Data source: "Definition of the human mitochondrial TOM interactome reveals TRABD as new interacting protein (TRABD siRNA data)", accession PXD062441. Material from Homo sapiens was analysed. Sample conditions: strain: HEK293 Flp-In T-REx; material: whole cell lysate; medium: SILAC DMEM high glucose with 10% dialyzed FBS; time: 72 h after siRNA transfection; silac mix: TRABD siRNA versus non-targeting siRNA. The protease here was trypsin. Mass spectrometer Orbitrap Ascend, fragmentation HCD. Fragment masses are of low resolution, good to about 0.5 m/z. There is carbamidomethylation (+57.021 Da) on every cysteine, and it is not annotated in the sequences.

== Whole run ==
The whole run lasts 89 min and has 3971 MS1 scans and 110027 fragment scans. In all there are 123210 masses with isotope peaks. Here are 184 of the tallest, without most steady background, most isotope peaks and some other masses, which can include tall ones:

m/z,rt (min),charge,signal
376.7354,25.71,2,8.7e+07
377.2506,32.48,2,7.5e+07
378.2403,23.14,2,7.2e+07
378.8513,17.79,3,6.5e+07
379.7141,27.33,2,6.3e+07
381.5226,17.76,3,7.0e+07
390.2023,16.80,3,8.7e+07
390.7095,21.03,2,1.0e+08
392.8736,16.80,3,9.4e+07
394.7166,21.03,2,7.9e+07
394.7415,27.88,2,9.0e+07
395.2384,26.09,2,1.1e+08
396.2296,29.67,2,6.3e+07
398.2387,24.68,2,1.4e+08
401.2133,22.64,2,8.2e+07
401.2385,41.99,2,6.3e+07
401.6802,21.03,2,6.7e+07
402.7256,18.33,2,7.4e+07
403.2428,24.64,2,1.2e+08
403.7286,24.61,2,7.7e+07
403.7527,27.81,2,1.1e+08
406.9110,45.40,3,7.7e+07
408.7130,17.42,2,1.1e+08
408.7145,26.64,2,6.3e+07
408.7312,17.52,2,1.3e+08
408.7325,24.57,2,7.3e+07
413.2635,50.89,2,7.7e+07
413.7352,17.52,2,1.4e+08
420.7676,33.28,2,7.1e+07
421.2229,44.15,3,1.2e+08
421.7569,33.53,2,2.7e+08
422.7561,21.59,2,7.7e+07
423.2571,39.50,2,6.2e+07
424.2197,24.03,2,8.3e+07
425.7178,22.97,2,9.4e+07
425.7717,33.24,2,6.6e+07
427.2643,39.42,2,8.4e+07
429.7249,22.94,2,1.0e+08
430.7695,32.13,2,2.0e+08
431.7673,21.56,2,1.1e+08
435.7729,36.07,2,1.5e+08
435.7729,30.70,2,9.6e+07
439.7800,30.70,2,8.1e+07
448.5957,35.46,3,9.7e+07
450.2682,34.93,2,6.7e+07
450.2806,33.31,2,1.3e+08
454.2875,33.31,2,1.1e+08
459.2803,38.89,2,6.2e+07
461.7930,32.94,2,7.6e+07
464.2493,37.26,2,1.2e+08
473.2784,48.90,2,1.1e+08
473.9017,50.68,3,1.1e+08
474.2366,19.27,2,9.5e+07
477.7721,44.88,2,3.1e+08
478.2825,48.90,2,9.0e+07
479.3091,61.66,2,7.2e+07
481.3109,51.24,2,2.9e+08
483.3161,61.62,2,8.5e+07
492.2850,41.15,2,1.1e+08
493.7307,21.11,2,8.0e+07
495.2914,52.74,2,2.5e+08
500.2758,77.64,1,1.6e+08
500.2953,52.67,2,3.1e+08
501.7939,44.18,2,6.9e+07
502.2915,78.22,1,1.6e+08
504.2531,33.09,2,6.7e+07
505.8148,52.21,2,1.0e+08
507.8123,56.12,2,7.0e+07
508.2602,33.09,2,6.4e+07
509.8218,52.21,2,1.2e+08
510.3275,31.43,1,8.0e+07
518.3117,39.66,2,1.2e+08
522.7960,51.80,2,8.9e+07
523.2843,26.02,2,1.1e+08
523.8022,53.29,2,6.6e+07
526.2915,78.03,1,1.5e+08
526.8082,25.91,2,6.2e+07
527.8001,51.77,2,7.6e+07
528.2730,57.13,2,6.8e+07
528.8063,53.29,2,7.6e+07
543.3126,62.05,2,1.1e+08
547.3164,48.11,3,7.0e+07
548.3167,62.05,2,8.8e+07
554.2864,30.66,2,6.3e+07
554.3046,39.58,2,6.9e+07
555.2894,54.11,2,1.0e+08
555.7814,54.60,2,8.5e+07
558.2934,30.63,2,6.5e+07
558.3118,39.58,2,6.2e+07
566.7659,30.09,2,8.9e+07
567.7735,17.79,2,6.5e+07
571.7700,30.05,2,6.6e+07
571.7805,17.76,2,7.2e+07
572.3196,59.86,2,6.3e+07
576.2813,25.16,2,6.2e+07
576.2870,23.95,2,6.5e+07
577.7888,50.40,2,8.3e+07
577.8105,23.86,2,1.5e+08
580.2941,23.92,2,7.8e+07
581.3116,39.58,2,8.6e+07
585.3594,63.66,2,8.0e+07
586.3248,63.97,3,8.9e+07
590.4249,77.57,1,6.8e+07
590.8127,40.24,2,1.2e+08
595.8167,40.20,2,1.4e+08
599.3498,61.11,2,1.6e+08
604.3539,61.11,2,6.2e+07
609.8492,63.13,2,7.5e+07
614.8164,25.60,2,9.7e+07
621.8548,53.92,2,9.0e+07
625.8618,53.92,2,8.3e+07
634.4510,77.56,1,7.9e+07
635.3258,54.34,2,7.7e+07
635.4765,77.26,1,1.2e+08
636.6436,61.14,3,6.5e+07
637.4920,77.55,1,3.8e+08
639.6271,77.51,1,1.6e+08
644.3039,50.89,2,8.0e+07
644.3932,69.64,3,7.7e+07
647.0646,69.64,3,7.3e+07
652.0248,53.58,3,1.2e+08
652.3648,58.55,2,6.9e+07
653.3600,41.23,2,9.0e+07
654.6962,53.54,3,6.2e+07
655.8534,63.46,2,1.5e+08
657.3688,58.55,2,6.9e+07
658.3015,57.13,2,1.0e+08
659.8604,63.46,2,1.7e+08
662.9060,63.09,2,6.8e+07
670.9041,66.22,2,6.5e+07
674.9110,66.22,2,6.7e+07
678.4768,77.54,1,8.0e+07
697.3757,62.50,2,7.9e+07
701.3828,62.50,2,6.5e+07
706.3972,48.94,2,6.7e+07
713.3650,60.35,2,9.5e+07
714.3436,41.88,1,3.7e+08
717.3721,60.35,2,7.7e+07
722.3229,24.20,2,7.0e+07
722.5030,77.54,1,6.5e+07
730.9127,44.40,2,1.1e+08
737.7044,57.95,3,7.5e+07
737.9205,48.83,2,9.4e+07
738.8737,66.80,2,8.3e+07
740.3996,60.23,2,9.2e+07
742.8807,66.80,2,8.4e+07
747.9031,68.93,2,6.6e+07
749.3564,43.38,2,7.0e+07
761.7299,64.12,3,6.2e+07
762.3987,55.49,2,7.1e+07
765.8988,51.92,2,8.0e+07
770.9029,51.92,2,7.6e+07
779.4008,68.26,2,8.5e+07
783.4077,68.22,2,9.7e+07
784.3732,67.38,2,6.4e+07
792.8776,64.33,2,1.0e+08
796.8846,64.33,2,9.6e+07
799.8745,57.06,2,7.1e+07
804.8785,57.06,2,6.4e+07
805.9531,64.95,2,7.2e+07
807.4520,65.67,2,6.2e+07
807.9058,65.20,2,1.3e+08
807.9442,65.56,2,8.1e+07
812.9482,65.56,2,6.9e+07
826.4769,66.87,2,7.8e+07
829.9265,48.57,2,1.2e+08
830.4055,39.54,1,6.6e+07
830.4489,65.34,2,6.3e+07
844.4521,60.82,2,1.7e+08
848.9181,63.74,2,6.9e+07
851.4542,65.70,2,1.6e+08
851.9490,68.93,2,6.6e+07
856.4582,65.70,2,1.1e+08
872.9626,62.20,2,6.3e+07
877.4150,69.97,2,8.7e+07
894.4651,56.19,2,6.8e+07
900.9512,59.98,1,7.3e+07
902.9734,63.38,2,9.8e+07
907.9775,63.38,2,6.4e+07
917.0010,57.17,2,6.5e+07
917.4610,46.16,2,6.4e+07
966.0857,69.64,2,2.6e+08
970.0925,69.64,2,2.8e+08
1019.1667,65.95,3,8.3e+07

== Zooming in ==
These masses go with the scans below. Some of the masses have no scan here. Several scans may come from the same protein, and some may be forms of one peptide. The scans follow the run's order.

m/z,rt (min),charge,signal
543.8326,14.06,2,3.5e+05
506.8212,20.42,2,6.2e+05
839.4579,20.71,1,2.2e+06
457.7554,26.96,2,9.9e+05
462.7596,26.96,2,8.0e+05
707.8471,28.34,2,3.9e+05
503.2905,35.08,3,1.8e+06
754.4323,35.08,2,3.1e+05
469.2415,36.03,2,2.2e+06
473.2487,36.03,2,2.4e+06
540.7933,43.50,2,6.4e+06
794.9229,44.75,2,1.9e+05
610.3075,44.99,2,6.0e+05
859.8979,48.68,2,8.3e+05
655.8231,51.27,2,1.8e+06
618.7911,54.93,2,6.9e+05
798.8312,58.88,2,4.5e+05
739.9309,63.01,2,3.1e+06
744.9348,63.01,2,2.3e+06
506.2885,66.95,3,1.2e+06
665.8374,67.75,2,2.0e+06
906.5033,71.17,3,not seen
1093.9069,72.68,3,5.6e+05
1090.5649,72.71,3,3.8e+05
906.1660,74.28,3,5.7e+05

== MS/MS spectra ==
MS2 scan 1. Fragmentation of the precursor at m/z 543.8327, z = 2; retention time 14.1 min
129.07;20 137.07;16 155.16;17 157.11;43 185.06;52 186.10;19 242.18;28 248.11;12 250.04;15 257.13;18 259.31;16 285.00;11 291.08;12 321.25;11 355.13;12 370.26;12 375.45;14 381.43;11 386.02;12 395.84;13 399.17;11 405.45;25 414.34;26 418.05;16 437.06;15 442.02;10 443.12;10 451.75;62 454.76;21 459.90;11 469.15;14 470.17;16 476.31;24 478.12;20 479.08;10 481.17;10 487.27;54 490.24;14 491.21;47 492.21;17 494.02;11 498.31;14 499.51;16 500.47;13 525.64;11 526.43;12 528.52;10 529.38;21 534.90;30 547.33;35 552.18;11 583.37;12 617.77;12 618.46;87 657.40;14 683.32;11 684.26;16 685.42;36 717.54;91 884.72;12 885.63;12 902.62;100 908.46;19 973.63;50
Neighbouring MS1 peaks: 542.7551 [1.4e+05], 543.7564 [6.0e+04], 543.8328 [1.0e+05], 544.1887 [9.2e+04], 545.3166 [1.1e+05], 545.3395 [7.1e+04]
Peptide call: IAGQVAAANK(+8.01)K(+8.01), probability 99%
Source protein: Small ribosomal subunit protein eS19 (RPS19, P39019)
Peak labels:
155.16  y1
157.11  a2
185.06  b2
242.18  b3
370.26  b4
405.45  y3
451.75  y9 2+
476.31  y4
487.27  y10 2+
534.90  precursor-H2O 2+
547.33  y5
618.46  y6
717.54  y7
902.62  y9
973.63  y10

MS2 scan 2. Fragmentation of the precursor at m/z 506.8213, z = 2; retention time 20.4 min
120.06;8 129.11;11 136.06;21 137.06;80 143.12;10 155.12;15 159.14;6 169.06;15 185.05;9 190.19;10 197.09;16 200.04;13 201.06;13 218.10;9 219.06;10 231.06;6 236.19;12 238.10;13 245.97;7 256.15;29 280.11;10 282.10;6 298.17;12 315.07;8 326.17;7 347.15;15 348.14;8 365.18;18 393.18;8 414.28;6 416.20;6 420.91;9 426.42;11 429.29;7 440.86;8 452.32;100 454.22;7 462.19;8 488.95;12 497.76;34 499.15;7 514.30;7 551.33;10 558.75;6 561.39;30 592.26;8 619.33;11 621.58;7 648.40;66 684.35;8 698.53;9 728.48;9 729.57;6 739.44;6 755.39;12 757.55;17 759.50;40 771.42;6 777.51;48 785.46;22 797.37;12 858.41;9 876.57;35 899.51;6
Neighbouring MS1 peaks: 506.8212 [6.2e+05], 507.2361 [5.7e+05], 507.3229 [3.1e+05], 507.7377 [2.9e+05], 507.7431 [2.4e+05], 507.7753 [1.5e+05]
Peptide call: K(+8.01)VEPVPVTK(+8.01), probability 99%
Source protein: Kinectin (KTN1, Q86UP2)
Peak labels:
137.06  y1-H2O
155.12  y1
218.10  b2-H2O
236.19  b2
256.15  y2
347.15  b3-H2O
365.18  b3
452.32  y4
462.19  b4
497.76  precursor-H2O 2+
551.33  y5
561.39  b5
648.40  y6
739.44  b7-H2O
757.55  b7
777.51  y7
876.57  y8

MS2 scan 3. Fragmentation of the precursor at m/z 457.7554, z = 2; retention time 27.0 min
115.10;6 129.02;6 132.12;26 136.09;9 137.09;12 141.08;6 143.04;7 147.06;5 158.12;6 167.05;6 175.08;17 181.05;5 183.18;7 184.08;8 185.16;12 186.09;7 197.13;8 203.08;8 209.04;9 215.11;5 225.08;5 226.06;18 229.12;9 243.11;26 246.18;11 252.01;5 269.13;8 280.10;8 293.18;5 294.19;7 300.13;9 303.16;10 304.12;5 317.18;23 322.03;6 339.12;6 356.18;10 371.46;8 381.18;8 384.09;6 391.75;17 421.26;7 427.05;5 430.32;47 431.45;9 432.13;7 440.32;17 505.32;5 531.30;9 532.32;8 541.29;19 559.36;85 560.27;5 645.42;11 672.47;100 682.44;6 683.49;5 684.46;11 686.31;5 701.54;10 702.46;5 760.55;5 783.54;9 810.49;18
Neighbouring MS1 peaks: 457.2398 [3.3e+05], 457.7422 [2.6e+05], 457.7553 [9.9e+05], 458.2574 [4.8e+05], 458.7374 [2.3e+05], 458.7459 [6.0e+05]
Peptide call: NQLELAAR, probability 99%
Source protein: Mitochondrial inner membrane protein OXA1L (OXA1L, Q15070)
Peak labels:
158.12  y1-NH3
175.08  y1
215.11  a2
225.08  b2-H2O
226.06  b2-NH3
229.12  y2-NH3
243.11  b2
246.18  y2
280.10  y5 2+
300.13  y3-NH3
317.18  y3
339.12  b3-NH3
356.18  b3
430.32  y4
431.45  y4 iso1
541.29  y5-H2O
559.36  y5
560.27  y5 iso1
672.47  y6

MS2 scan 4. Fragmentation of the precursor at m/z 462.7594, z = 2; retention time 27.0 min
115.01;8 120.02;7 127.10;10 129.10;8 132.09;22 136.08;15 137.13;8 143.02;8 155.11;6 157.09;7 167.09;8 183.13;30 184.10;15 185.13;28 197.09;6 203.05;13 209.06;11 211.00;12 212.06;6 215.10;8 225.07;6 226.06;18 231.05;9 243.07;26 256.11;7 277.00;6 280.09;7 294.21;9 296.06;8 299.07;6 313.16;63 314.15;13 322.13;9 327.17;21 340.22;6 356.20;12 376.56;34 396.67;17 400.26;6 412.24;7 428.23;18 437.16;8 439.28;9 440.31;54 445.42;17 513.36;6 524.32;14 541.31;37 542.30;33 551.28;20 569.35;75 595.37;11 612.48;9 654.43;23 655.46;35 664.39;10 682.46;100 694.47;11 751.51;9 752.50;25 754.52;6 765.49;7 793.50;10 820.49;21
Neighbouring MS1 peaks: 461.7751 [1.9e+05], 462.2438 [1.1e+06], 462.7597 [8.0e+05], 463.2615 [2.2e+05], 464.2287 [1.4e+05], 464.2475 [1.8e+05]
Against scan 3, the neutral mass is about 10.01 Da heavier. Recurring here: scan 3's b2 and b3. Shifted by that mass: that scan's y1 to 185.13, y2 to 256.11, y3 to 327.17, y4 to 440.31, y5 to 569.35.
Peptide call: NQLELAAR(+10.01), probability 99%
Source protein: Mitochondrial inner membrane protein OXA1L (OXA1L, Q15070)
Peak labels:
167.09  y1-H2O
185.13  y1
215.10  a2
225.07  b2-H2O
226.06  b2-NH3
243.07  b2
256.11  y2
327.17  y3
356.20  b3
440.31  y4
551.28  y5-H2O
569.35  y5
664.39  y6-H2O
682.46  y6
793.50  y7-NH3

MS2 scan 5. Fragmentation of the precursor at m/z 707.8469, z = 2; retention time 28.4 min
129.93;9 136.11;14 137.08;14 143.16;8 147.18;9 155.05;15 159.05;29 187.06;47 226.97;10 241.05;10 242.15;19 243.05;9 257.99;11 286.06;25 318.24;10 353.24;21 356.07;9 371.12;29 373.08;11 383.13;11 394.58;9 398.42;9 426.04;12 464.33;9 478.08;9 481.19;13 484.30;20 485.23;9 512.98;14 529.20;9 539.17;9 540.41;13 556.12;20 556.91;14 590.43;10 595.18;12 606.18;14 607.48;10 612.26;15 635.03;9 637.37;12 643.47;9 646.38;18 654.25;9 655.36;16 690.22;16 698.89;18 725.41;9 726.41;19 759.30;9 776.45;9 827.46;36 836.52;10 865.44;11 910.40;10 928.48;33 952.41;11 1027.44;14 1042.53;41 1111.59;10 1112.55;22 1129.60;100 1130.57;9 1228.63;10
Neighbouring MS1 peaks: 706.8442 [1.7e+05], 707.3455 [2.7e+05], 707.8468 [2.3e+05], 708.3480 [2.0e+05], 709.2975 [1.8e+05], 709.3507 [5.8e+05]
Peptide call: DAVSNTTNQLESK(+8.01), probability 99%
Source protein: Kinectin (KTN1, Q86UP2)
Peak labels:
137.08  y1-H2O
155.05  y1
159.05  a2
187.06  b2
242.15  y2
286.06  b3
371.12  y3
373.08  b4
484.30  y4
612.26  y5
698.89  precursor-H2O 2+
726.41  y6
827.46  y7
928.48  y8
1027.44  b10-NH3
1042.53  y9
1111.59  y10-H2O
1112.55  y10-NH3
1129.60  y10
1130.57  y10 iso1
1228.63  y11

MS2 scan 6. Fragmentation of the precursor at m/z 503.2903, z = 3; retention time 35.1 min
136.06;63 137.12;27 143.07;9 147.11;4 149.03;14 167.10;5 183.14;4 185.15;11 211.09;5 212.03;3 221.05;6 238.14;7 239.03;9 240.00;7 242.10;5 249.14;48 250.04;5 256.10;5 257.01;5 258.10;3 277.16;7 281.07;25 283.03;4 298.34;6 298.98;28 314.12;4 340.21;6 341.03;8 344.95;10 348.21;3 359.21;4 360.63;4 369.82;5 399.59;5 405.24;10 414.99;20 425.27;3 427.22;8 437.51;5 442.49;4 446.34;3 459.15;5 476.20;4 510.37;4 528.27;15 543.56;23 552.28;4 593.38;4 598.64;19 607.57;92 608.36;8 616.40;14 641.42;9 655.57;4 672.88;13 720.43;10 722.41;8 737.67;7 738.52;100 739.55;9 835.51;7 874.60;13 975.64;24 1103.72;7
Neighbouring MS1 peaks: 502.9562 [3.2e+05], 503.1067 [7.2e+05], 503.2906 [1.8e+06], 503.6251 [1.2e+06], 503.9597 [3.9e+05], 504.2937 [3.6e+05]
Peptide call: YIQQTK(+8.01)PLTLER(+10.01), probability 99%
Source protein: Cleavage and polyadenylation specificity factor subunit 5 (NUDT21, O43809)
Peak labels:
136.06  imm(Y)
167.10  y1-H2O
185.15  y1
249.14  a2
277.16  b2
314.12  y2
369.82  y6 2+
405.24  b3
425.27  b7-H2O 2+
427.22  y3
510.37  y4-H2O
528.27  y4
543.56  y9-H2O 2+
552.28  y9 2+
607.57  y10-H2O 2+
616.40  y10 2+ or b5-H2O
641.42  y5
672.88  y11 2+
720.43  y6-H2O
738.52  y6
739.55  y6 iso1
874.60  y7
975.64  y8
1103.72  y9

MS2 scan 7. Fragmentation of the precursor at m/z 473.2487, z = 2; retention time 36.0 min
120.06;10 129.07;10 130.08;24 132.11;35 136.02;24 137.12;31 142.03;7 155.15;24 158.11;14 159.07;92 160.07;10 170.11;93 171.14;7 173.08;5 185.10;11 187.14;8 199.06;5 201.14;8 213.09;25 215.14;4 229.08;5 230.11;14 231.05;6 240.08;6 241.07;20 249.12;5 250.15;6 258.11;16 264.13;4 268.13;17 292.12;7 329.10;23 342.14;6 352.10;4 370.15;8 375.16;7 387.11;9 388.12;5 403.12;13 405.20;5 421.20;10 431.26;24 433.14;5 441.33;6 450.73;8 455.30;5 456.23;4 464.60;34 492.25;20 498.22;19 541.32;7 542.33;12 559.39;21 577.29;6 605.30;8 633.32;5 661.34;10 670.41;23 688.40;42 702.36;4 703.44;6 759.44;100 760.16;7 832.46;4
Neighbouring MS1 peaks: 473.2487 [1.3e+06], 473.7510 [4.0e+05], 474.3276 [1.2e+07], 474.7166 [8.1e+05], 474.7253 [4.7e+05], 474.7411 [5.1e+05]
Peptide call: WAEQYLK(+8.01), probability 99%
Source protein: Endoplasmic reticulum resident protein 29 (ERP29, P30040)
Peak labels:
136.02  imm(Y)
137.12  y1-H2O
155.15  y1
230.11  a2
240.08  b2-H2O
250.15  y2-H2O
258.11  b2
268.13  y2
387.11  b3
431.26  y3
464.60  precursor-H2O 2+
498.22  b4-NH3
541.32  y4-H2O
542.33  y4-NH3
559.39  y4
661.34  b5-NH3
670.41  y5-H2O
688.40  y5
759.44  y6

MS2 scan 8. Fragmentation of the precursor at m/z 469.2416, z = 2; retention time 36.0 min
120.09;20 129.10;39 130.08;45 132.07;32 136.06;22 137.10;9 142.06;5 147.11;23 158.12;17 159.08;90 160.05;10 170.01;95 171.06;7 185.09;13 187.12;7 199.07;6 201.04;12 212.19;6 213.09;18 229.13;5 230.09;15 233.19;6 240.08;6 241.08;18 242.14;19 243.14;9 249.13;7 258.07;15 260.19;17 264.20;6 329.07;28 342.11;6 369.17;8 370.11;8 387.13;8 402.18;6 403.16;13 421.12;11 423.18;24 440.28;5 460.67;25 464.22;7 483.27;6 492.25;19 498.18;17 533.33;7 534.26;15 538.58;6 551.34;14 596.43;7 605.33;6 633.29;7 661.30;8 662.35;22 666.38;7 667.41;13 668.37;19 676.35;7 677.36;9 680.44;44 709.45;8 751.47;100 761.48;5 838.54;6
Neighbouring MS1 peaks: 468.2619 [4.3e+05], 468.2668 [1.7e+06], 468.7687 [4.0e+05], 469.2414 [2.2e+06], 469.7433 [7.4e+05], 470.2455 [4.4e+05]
Against scan 7, this peptide measures about 8.01 Da lighter. Recurring here: that scan's b2 and b3. Moved by the same mass: that scan's y1 to 147.11, y2 to 260.19, y3 to 423.18, y4 to 551.34, y5 to 680.44.
Peptide call: WAEQYLK, probability 99%
Source protein: Endoplasmic reticulum resident protein 29 (ERP29, P30040)
Peak labels:
129.10  y1-H2O
130.08  y1-NH3
136.06  imm(Y)
147.11  y1
230.09  a2
240.08  b2-H2O
242.14  y2-H2O
258.07  b2
260.19  y2
369.17  b3-H2O
387.13  b3
423.18  y3
498.18  b4-NH3
533.33  y4-H2O
534.26  y4-NH3
551.34  y4
661.30  b5-NH3
662.35  y5-H2O
680.44  y5
751.47  y6

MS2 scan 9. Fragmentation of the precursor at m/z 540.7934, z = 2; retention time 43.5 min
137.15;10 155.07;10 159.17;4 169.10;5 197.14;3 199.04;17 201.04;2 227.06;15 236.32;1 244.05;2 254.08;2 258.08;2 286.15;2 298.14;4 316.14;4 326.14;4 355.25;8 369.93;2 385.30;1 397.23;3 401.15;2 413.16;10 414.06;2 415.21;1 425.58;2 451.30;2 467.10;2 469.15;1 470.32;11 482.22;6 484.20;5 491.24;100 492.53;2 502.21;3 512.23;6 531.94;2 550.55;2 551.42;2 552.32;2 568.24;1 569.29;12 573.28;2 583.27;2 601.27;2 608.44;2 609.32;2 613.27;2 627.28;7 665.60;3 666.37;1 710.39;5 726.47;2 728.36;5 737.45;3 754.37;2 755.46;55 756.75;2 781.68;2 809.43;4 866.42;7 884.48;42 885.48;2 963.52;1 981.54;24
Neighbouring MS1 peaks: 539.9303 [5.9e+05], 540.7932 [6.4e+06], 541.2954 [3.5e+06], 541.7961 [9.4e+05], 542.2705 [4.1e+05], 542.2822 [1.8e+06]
Peptide call: VPEWVDTVK(+8.01), probability 99%
Source protein: Small ribosomal subunit protein eS19 (RPS19, P39019)
Peak labels:
137.15  y1-H2O
155.07  y1
159.17  imm(W)
169.10  a2
197.14  b2
254.08  y2
298.14  a3
326.14  b3
355.25  y3
470.32  y4
484.20  a4
491.24  y8 2+
512.23  b4
551.42  y5-H2O
569.29  y5
726.47  b6
737.45  y6-H2O
755.46  y6
809.43  b7-H2O
866.42  y7-H2O
884.48  y7
885.48  y7 iso1
981.54  y8

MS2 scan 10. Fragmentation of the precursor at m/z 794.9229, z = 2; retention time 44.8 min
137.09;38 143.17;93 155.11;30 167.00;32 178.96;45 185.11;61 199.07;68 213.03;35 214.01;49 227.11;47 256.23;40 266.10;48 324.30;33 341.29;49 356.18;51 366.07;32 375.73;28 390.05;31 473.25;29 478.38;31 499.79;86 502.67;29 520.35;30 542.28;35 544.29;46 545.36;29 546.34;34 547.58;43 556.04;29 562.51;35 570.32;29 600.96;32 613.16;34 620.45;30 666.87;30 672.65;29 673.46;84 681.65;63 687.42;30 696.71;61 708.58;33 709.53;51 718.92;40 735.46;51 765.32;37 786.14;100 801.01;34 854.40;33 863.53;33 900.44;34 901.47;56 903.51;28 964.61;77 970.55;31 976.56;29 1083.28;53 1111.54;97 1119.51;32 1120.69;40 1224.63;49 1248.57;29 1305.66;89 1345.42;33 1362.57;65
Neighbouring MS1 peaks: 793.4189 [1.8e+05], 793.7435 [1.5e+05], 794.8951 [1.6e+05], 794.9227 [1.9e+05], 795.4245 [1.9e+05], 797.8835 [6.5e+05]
Peptide call: LLEEQLQHEISNK(+8.01), probability 99%
Source protein: Kinectin (KTN1, Q86UP2)
Peak labels:
137.09  y1-H2O
155.11  y1
199.07  a2
227.11  b2
356.18  y3 or b3
613.16  b5
735.46  y6
786.14  precursor-H2O 2+
854.40  b7
863.53  y7
976.56  y8
1362.57  y11

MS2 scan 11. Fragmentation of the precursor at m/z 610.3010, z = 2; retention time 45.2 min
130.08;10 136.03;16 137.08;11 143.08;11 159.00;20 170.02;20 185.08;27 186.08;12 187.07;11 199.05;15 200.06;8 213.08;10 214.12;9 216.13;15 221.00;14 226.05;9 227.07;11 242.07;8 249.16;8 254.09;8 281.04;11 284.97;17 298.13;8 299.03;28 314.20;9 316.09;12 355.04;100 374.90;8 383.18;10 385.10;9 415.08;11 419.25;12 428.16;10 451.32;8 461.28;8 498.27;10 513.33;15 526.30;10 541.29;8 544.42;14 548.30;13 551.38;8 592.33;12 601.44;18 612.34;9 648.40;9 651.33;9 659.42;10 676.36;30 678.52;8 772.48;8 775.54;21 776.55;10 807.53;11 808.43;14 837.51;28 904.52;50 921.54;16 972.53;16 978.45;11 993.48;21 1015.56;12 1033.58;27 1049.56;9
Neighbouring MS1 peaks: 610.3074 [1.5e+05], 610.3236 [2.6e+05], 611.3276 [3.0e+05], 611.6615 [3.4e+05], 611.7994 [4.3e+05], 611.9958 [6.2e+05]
Peptide call: WEEVQSYIR(+10.01), probability 99%
Source protein: Kinectin (KTN1, Q86UP2)
Peak labels:
136.03  imm(Y)
185.08  y1
298.13  y2 or b2-H2O
316.09  b2
461.28  y3
526.30  b4-H2O
544.42  b4
548.30  y4
601.44  precursor-H2O 2+
676.36  y5
775.54  y6
776.55  y6 iso1
904.52  y7
1015.56  y8-H2O
1033.58  y8

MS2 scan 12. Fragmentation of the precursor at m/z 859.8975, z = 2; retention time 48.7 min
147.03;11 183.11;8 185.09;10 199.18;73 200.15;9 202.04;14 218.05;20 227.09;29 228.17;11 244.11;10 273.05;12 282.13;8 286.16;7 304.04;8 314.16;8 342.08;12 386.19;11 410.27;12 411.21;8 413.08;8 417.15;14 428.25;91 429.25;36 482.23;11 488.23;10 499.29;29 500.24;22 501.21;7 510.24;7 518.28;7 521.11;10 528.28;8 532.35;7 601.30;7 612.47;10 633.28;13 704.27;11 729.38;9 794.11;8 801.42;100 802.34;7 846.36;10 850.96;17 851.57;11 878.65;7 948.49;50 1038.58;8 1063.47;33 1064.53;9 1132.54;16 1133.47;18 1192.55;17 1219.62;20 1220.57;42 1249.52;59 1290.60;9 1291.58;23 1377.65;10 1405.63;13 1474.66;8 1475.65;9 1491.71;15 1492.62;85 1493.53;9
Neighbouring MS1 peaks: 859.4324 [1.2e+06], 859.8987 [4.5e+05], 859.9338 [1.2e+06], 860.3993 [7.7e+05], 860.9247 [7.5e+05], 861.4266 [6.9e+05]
Peptide call: ILDQGEDFPASEMTR(+10.01), probability 99%
Source protein: Endoplasmic reticulum resident protein 29 (ERP29, P30040)
Peak labels:
185.09  y1
199.18  a2
227.09  b2
286.16  y2
314.16  a3
342.08  b3
417.15  y3
499.29  a5
510.24  b5-NH3
528.28  y4-H2O
532.35  y9 2+
633.28  y5
704.27  y6
801.42  y7
802.34  y7 iso1
850.96  precursor-H2O 2+
948.49  y8
1063.47  y9
1064.53  y9 iso1
1192.55  y10
1249.52  y11
1377.65  y12
1405.63  a13
1474.66  y13-H2O
1475.65  y13-NH3
1492.62  y13
1493.53  y13 iso1

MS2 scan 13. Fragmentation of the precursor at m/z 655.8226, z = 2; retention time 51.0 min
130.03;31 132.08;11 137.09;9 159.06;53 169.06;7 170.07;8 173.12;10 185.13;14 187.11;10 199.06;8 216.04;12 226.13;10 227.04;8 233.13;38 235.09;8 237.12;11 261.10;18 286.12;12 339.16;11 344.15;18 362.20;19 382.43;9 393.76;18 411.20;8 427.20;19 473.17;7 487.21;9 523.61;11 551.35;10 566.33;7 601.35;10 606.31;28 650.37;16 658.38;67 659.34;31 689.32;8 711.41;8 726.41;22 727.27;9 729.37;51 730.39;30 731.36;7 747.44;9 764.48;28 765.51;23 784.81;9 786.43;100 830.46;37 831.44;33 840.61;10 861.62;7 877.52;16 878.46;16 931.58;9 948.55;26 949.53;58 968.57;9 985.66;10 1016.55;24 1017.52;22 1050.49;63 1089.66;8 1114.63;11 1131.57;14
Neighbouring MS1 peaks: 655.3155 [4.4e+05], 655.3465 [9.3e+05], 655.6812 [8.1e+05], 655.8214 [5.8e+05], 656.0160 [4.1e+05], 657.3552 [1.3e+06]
Peptide call: FITYPFDQNR(+10.01), probability 99%
Source protein: RNA polymerase II-associated factor 1 homolog (PAF1, Q8N7H5)
Peak labels:
185.13  y1
233.13  a2
261.10  b2
344.15  b3-H2O
362.20  b3
393.76  y6 2+
427.20  y3
689.32  y5
786.43  y6
949.53  y7
1050.49  y8

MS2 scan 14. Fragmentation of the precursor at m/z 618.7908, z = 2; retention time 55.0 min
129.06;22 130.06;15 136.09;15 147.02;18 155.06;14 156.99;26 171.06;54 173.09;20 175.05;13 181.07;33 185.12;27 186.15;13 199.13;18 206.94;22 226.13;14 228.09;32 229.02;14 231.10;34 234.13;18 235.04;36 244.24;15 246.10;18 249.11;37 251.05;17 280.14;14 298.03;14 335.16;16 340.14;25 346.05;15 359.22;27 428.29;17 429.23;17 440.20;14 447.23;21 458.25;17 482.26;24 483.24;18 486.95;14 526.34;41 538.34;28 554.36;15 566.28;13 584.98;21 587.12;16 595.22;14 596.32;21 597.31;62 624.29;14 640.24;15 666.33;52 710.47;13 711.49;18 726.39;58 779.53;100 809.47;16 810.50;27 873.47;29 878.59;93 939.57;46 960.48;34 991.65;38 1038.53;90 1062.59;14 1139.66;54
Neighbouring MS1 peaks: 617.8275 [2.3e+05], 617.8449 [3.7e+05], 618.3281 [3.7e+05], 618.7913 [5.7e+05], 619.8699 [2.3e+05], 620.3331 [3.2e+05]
Peptide call: EFSFEAWNAK(+8.01), probability 99%
Source protein: General transcription factor II-I (GTF2I, P78347)
Peak labels:
155.06  y1
226.13  y2
249.11  a2
340.14  y3
526.34  y4
554.36  y9 2+
597.31  y5
640.24  b5
726.39  y6
873.47  y7
960.48  y8

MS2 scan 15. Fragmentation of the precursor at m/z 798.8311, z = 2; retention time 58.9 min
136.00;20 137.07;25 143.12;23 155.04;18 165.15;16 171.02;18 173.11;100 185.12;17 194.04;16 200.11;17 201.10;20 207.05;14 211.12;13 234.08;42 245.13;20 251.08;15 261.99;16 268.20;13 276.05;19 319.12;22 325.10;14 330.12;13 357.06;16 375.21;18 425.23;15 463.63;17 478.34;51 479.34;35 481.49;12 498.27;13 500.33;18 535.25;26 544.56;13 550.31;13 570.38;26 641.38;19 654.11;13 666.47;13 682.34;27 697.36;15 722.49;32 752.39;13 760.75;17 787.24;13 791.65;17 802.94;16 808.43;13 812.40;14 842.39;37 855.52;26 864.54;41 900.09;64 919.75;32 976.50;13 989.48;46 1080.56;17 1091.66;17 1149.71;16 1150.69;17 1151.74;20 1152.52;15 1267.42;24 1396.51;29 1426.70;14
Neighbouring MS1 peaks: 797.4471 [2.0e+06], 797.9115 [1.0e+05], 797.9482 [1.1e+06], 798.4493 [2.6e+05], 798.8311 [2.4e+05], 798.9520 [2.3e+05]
Peptide call: TVEDYFCFCYGK(+8.01), probability 99%
Source protein: General transcription factor II-I (GTF2I, P78347)
Peak labels:
136.00  imm(Y)
137.07  y1-H2O
155.04  y1
173.11  a2
201.10  b2
330.12  b3
375.21  y3
535.25  y4
682.34  y5
842.39  y6
989.48  y7
1152.52  y8
1267.42  y9
1396.51  y10

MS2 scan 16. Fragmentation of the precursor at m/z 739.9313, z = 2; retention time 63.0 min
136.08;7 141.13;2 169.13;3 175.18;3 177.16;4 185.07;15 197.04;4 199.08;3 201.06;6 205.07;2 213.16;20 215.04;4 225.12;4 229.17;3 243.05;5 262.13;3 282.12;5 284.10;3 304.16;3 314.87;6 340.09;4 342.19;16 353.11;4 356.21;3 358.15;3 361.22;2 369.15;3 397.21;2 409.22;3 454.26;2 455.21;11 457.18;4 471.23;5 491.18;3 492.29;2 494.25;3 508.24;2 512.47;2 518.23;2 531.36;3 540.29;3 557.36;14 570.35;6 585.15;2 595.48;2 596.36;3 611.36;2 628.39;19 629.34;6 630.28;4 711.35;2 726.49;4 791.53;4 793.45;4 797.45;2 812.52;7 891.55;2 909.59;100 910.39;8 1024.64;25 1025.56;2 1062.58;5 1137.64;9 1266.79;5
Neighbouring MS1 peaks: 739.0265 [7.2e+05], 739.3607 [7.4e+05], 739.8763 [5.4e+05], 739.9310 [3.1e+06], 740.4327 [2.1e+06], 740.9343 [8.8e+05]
Peptide call: VLELDPALAPVVSR, probability 99%
Source protein: AH receptor-interacting protein (AIP, O00170)
Peak labels:
175.18  y1
185.07  a2
213.16  b2
262.13  y2
342.19  b3
361.22  y3
455.21  b4
540.29  y5-NH3
557.36  y5
570.35  b5
611.36  y6-NH3
628.39  y6
629.34  y6 iso1
812.52  y8
891.55  y9-H2O
909.59  y9
1024.64  y10
1025.56  y10 iso1
1137.64  y11
1266.79  y12

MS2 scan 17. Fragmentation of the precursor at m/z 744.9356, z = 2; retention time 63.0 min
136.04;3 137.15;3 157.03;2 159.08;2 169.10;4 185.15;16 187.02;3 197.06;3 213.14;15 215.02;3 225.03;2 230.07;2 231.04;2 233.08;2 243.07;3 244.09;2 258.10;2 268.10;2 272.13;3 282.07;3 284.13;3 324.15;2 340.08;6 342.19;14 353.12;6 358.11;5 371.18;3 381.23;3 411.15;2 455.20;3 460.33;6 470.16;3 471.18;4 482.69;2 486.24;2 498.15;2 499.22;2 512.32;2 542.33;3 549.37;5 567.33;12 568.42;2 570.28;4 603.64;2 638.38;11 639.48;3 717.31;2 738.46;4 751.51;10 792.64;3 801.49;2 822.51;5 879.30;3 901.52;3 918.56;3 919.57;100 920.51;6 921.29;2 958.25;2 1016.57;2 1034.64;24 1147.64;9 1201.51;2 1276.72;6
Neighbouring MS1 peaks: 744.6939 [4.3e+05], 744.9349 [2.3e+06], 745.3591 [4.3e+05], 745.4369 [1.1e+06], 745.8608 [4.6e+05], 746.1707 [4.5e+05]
Against scan 16, this peptide measures about 10.01 Da heavier. Shared peaks include that scan's b2, b3, b4 and b5. Shifted by that mass: scan 16's y2 to 272.13, y3 to 371.18, y5 to 567.33, y6 to 638.38, y8 to 822.51.
Peptide call: VLELDPALAPVVSR(+10.01), probability 99%
Source protein: AH receptor-interacting protein (AIP, O00170)
Peak labels:
185.15  y1 or a2
213.14  b2
272.13  y2
324.15  b3-H2O
342.19  b3
353.12  y3-H2O
371.18  y3
455.20  b4
460.33  y9 2+
470.16  y4
542.33  a5
549.37  y5-H2O
567.33  y5
568.42  y5 iso1
570.28  b5
638.38  y6
738.46  b7
751.51  y7
822.51  y8
901.52  y9-H2O
919.57  y9
920.51  y9 iso1
1016.57  y10-H2O
1034.64  y10
1147.64  y11

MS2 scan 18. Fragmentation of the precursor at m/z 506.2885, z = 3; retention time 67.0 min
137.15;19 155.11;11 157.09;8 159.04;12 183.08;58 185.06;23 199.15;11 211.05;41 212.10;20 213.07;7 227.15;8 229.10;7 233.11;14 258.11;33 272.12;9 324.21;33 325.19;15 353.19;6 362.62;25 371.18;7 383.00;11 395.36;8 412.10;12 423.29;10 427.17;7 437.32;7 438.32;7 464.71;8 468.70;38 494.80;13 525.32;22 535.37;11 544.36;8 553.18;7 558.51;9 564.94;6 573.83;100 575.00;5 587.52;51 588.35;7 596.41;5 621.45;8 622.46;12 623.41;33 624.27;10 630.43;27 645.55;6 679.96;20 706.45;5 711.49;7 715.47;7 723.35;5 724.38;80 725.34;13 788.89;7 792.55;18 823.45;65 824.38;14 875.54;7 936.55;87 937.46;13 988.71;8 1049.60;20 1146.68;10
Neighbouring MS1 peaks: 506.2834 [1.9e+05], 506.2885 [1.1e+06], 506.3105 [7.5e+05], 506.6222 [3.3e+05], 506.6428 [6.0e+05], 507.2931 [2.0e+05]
Peptide call: SGILPILVHCLER(+10.01), probability 99%
Source protein: Importin subunit alpha-3 (KPNA4, O00629)
Peak labels:
185.06  y1
258.11  b3
353.19  b4-H2O
362.62  y5 2+
371.18  b4
383.00  y9 3+
412.10  y6 2+
427.17  y3
468.70  y7 2+
525.32  y8 2+
564.94  y9-H2O 2+
573.83  y9 2+
621.45  y10-H2O 2+
630.43  y10 2+
715.47  y12 2+
724.38  y5
725.34  y5 iso1
823.45  y6
824.38  y6 iso1
936.55  y7
937.46  y7 iso1
1049.60  y8
1146.68  y9

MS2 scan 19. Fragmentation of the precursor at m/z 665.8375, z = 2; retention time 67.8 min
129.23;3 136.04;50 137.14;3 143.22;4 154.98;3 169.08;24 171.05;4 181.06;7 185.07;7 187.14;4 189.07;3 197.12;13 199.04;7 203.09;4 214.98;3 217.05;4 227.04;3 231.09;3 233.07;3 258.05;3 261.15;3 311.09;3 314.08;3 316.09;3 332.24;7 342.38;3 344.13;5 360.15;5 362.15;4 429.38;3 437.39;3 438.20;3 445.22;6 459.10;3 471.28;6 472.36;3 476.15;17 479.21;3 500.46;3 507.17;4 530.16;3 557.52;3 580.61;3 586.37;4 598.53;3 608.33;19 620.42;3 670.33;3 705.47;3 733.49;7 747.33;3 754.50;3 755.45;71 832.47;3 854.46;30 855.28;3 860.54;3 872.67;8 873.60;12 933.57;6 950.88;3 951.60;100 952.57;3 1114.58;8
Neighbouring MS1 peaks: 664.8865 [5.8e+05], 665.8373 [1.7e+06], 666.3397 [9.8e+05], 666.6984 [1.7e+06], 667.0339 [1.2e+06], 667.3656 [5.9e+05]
Peptide call: ESYPVFYLFR(+10.01), probability 99%
Source protein: Endoplasmic reticulum resident protein 29 (ERP29, P30040)
Peak labels:
136.04  imm(Y)
185.07  y1
189.07  a2
199.04  b2-H2O
217.05  b2
332.24  y2
362.15  b3-H2O
445.22  y3
459.10  b4-H2O
476.15  y7 2+
608.33  y4
755.45  y5
854.46  y6
855.28  y6 iso1
951.60  y7
952.57  y7 iso1
1114.58  y8

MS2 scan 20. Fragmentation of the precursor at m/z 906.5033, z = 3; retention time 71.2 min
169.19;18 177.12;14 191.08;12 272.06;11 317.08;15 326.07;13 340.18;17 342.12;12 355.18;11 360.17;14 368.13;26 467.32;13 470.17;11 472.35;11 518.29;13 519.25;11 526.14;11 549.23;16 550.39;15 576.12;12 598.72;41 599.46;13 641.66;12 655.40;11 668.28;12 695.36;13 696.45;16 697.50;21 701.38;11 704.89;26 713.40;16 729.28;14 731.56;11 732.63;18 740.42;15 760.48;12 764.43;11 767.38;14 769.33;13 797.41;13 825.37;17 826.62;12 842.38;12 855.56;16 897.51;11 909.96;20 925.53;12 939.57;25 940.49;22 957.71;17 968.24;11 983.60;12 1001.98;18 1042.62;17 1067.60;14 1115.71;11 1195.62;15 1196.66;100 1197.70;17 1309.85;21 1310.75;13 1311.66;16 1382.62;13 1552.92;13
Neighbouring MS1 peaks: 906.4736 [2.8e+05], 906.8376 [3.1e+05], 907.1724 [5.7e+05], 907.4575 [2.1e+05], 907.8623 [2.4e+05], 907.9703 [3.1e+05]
Peptide call: K(+8.01)DQVAYLIQQNVIPPFCNLLTVK(+8.01), probability 99%
Source protein: Importin subunit alpha-3 (KPNA4, O00629)
Peak labels:
355.18  y3
598.72  b10 2+ or y10 2+
655.40  b11 2+ or y11 2+
695.36  b6-H2O or y6
704.89  y12 2+ or b12 2+
713.40  b6
855.56  y7
939.57  b8
1067.60  b9
1195.62  b10
1196.66  y10
1197.70  y10 iso1
1309.85  y11 or b11

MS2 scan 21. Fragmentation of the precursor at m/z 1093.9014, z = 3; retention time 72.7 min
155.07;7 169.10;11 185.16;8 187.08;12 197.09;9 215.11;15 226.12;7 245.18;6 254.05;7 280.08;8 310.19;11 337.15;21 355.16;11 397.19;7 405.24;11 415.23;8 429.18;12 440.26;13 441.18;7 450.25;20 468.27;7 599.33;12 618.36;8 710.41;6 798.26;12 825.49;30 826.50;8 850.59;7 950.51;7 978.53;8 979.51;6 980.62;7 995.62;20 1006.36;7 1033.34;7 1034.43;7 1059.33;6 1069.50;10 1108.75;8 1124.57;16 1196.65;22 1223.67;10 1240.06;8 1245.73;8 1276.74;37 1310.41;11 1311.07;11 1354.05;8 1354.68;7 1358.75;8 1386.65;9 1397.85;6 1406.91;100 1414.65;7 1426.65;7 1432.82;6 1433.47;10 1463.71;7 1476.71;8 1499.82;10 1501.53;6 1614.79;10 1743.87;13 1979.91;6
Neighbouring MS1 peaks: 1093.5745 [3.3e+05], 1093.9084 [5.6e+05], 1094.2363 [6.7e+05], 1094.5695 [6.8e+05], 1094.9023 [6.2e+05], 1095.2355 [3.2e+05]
Peptide call: GPVTIPYPLFQSHVEDLYVEGLPEGIPFR(+10.01), probability 99%
Source protein: General transcription factor II-I (GTF2I, P78347)
Peak labels:
155.07  b2
185.16  y1
215.11  y3 2+
226.12  a3
254.05  b3
337.15  b4-H2O
355.16  b4
429.18  y3
440.26  a5
450.25  b5-H2O
468.27  b5
599.33  y5
825.49  y7 or b8
978.53  y9-NH3
995.62  y9
1124.57  y10
1196.65  b11-NH3
1223.67  y11
1276.74  y22 2+ or b23 2+
1386.65  y12
1397.85  y24-H2O 2+
1406.91  y24 2+
1463.71  y25 2+
1499.82  y13
1614.79  y14
1743.87  y15
1979.91  y17

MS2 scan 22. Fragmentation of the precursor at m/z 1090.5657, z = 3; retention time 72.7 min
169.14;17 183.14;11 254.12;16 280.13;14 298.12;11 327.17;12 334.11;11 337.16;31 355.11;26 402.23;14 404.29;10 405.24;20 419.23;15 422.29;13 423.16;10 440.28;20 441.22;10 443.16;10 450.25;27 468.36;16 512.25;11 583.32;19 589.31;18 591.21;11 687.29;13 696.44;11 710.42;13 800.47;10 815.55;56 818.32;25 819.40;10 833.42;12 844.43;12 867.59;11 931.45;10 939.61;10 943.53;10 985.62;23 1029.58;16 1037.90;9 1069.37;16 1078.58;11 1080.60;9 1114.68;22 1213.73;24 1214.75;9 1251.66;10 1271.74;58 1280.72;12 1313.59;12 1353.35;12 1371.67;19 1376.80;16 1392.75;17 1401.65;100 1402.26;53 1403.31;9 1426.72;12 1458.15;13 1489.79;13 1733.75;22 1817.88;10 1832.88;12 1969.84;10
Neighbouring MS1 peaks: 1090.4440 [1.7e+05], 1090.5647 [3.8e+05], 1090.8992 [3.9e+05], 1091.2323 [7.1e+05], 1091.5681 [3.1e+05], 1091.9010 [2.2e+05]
Against scan 21, this peptide measures about 10.01 Da lighter. Shared peaks include that scan's b3, b4 and b5. Moved by the same mass: that scan's y3 to 419.23, y5 to 589.31, y9 to 985.62, y10 to 1114.68, y12 to 1376.80.
Peptide call: GPVTIPYPLFQSHVEDLYVEGLPEGIPFR, probability 99%
Source protein: General transcription factor II-I (GTF2I, P78347)
Peak labels:
254.12  b3
337.16  b4-H2O
355.11  b4
402.23  y3-NH3
419.23  y3
450.25  b5-H2O
468.36  b5
589.31  y5
710.42  b7-H2O
815.55  y7
833.42  b15 2+
867.59  y15 2+
985.62  y9
1078.58  b19 2+
1114.68  y10
1213.73  y11 or b11
1271.74  y22 2+
1353.35  y23 2+
1376.80  y12
1392.75  y24-H2O 2+
1401.65  y24 2+
1426.72  b26 2+
1458.15  y25 2+
1489.79  y13
1832.88  y16

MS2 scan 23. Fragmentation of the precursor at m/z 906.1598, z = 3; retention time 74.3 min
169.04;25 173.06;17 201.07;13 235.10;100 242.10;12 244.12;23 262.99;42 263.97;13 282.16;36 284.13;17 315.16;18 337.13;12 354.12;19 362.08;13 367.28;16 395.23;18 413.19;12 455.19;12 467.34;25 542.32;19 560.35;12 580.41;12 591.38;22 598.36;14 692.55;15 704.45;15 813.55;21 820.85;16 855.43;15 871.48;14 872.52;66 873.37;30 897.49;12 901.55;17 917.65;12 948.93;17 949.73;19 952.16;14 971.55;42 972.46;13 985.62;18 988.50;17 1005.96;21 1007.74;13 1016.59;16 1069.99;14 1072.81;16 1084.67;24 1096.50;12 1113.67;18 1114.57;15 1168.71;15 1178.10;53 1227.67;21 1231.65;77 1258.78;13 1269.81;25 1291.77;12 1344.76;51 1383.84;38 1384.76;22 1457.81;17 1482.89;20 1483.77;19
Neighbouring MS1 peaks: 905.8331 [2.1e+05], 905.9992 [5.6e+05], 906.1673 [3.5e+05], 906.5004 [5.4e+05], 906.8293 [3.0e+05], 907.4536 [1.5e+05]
Peptide call: TVEELLETGLIQVATK(+8.01)EEELNAIR(+10.01), probability 50%; else another sequence or form, probability 50%
Source protein: Kinectin (KTN1, Q86UP2), if the peptide is right
Peak labels:
173.06  a2
201.07  b2
242.10  y4 2+
560.35  y9 2+
704.45  b13-H2O 2+
872.52  y23 3+ or y15 2+
897.49  b8-H2O
901.55  y16 2+
952.16  y17 2+
1007.74  y18-H2O 2+
1016.59  y18 2+
1258.78  y22 2+
1291.77  y11

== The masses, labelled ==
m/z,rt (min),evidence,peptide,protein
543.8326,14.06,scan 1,IAGQVAAANK(+8.01)K(+8.01),RPS19
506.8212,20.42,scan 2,K(+8.01)VEPVPVTK(+8.01),KTN1
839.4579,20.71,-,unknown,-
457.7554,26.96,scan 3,NQLELAAR,OXA1L
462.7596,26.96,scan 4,NQLELAAR(+10.01),OXA1L
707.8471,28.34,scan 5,DAVSNTTNQLESK(+8.01),KTN1
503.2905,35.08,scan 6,YIQQTK(+8.01)PLTLER(+10.01),NUDT21
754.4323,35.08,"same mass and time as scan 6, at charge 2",YIQQTK(+8.01)PLTLER(+10.01),NUDT21
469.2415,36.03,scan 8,WAEQYLK,ERP29
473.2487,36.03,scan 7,WAEQYLK(+8.01),ERP29
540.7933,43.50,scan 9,VPEWVDTVK(+8.01),RPS19
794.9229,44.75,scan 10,LLEEQLQHEISNK(+8.01),KTN1
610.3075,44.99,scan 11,WEEVQSYIR(+10.01),KTN1
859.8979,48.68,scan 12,ILDQGEDFPASEMTR(+10.01),ERP29
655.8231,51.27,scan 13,FITYPFDQNR(+10.01),PAF1
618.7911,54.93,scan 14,EFSFEAWNAK(+8.01),GTF2I
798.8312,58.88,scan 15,TVEDYFCFCYGK(+8.01),GTF2I
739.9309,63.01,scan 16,VLELDPALAPVVSR,AIP
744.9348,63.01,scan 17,VLELDPALAPVVSR(+10.01),AIP
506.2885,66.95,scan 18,SGILPILVHCLER(+10.01),KPNA4
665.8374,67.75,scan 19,ESYPVFYLFR(+10.01),ERP29
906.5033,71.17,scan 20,K(+8.01)DQVAYLIQQNVIPPFCNLLTVK(+8.01),KPNA4
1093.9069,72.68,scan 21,GPVTIPYPLFQSHVEDLYVEGLPEGIPFR(+10.01),GTF2I
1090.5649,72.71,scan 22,GPVTIPYPLFQSHVEDLYVEGLPEGIPFR,GTF2I
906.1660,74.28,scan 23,TVEELLETGLIQVATK(+8.01)EEELNAIR(+10.01) (uncertain),"KTN1, if the peptide is right"

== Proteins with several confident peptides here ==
- Scans 1 and 9: 2 peptides of Small ribosomal subunit protein eS19 (RPS19, P39019). These scans cover residues 30-38 and 134-144 of its 145 residues.
- Scans 2, 5, 10 and 11: 4 peptides of Kinectin (KTN1, Q86UP2). These scans cover residues 142-150, 431-443, 497-505 and 684-696 of its 1357 residues. Scan 23 may belong here too.
- Scans 7, 8, 12 and 19: 3 peptides of Endoplasmic reticulum resident protein 29 (ERP29, P30040). These scans cover residues 113-122, 198-204 and 209-223 of its 261 residues.
- Scans 14, 15, 21 and 22: 3 peptides of General transcription factor II-I (GTF2I, P78347). These scans cover residues 115-126, 381-409 and 720-729 of its 998 residues.
- Scans 18 and 20: 2 peptides of Importin subunit alpha-3 (KPNA4, O00629). These scans cover residues 113-125 and 401-423 of its 521 residues.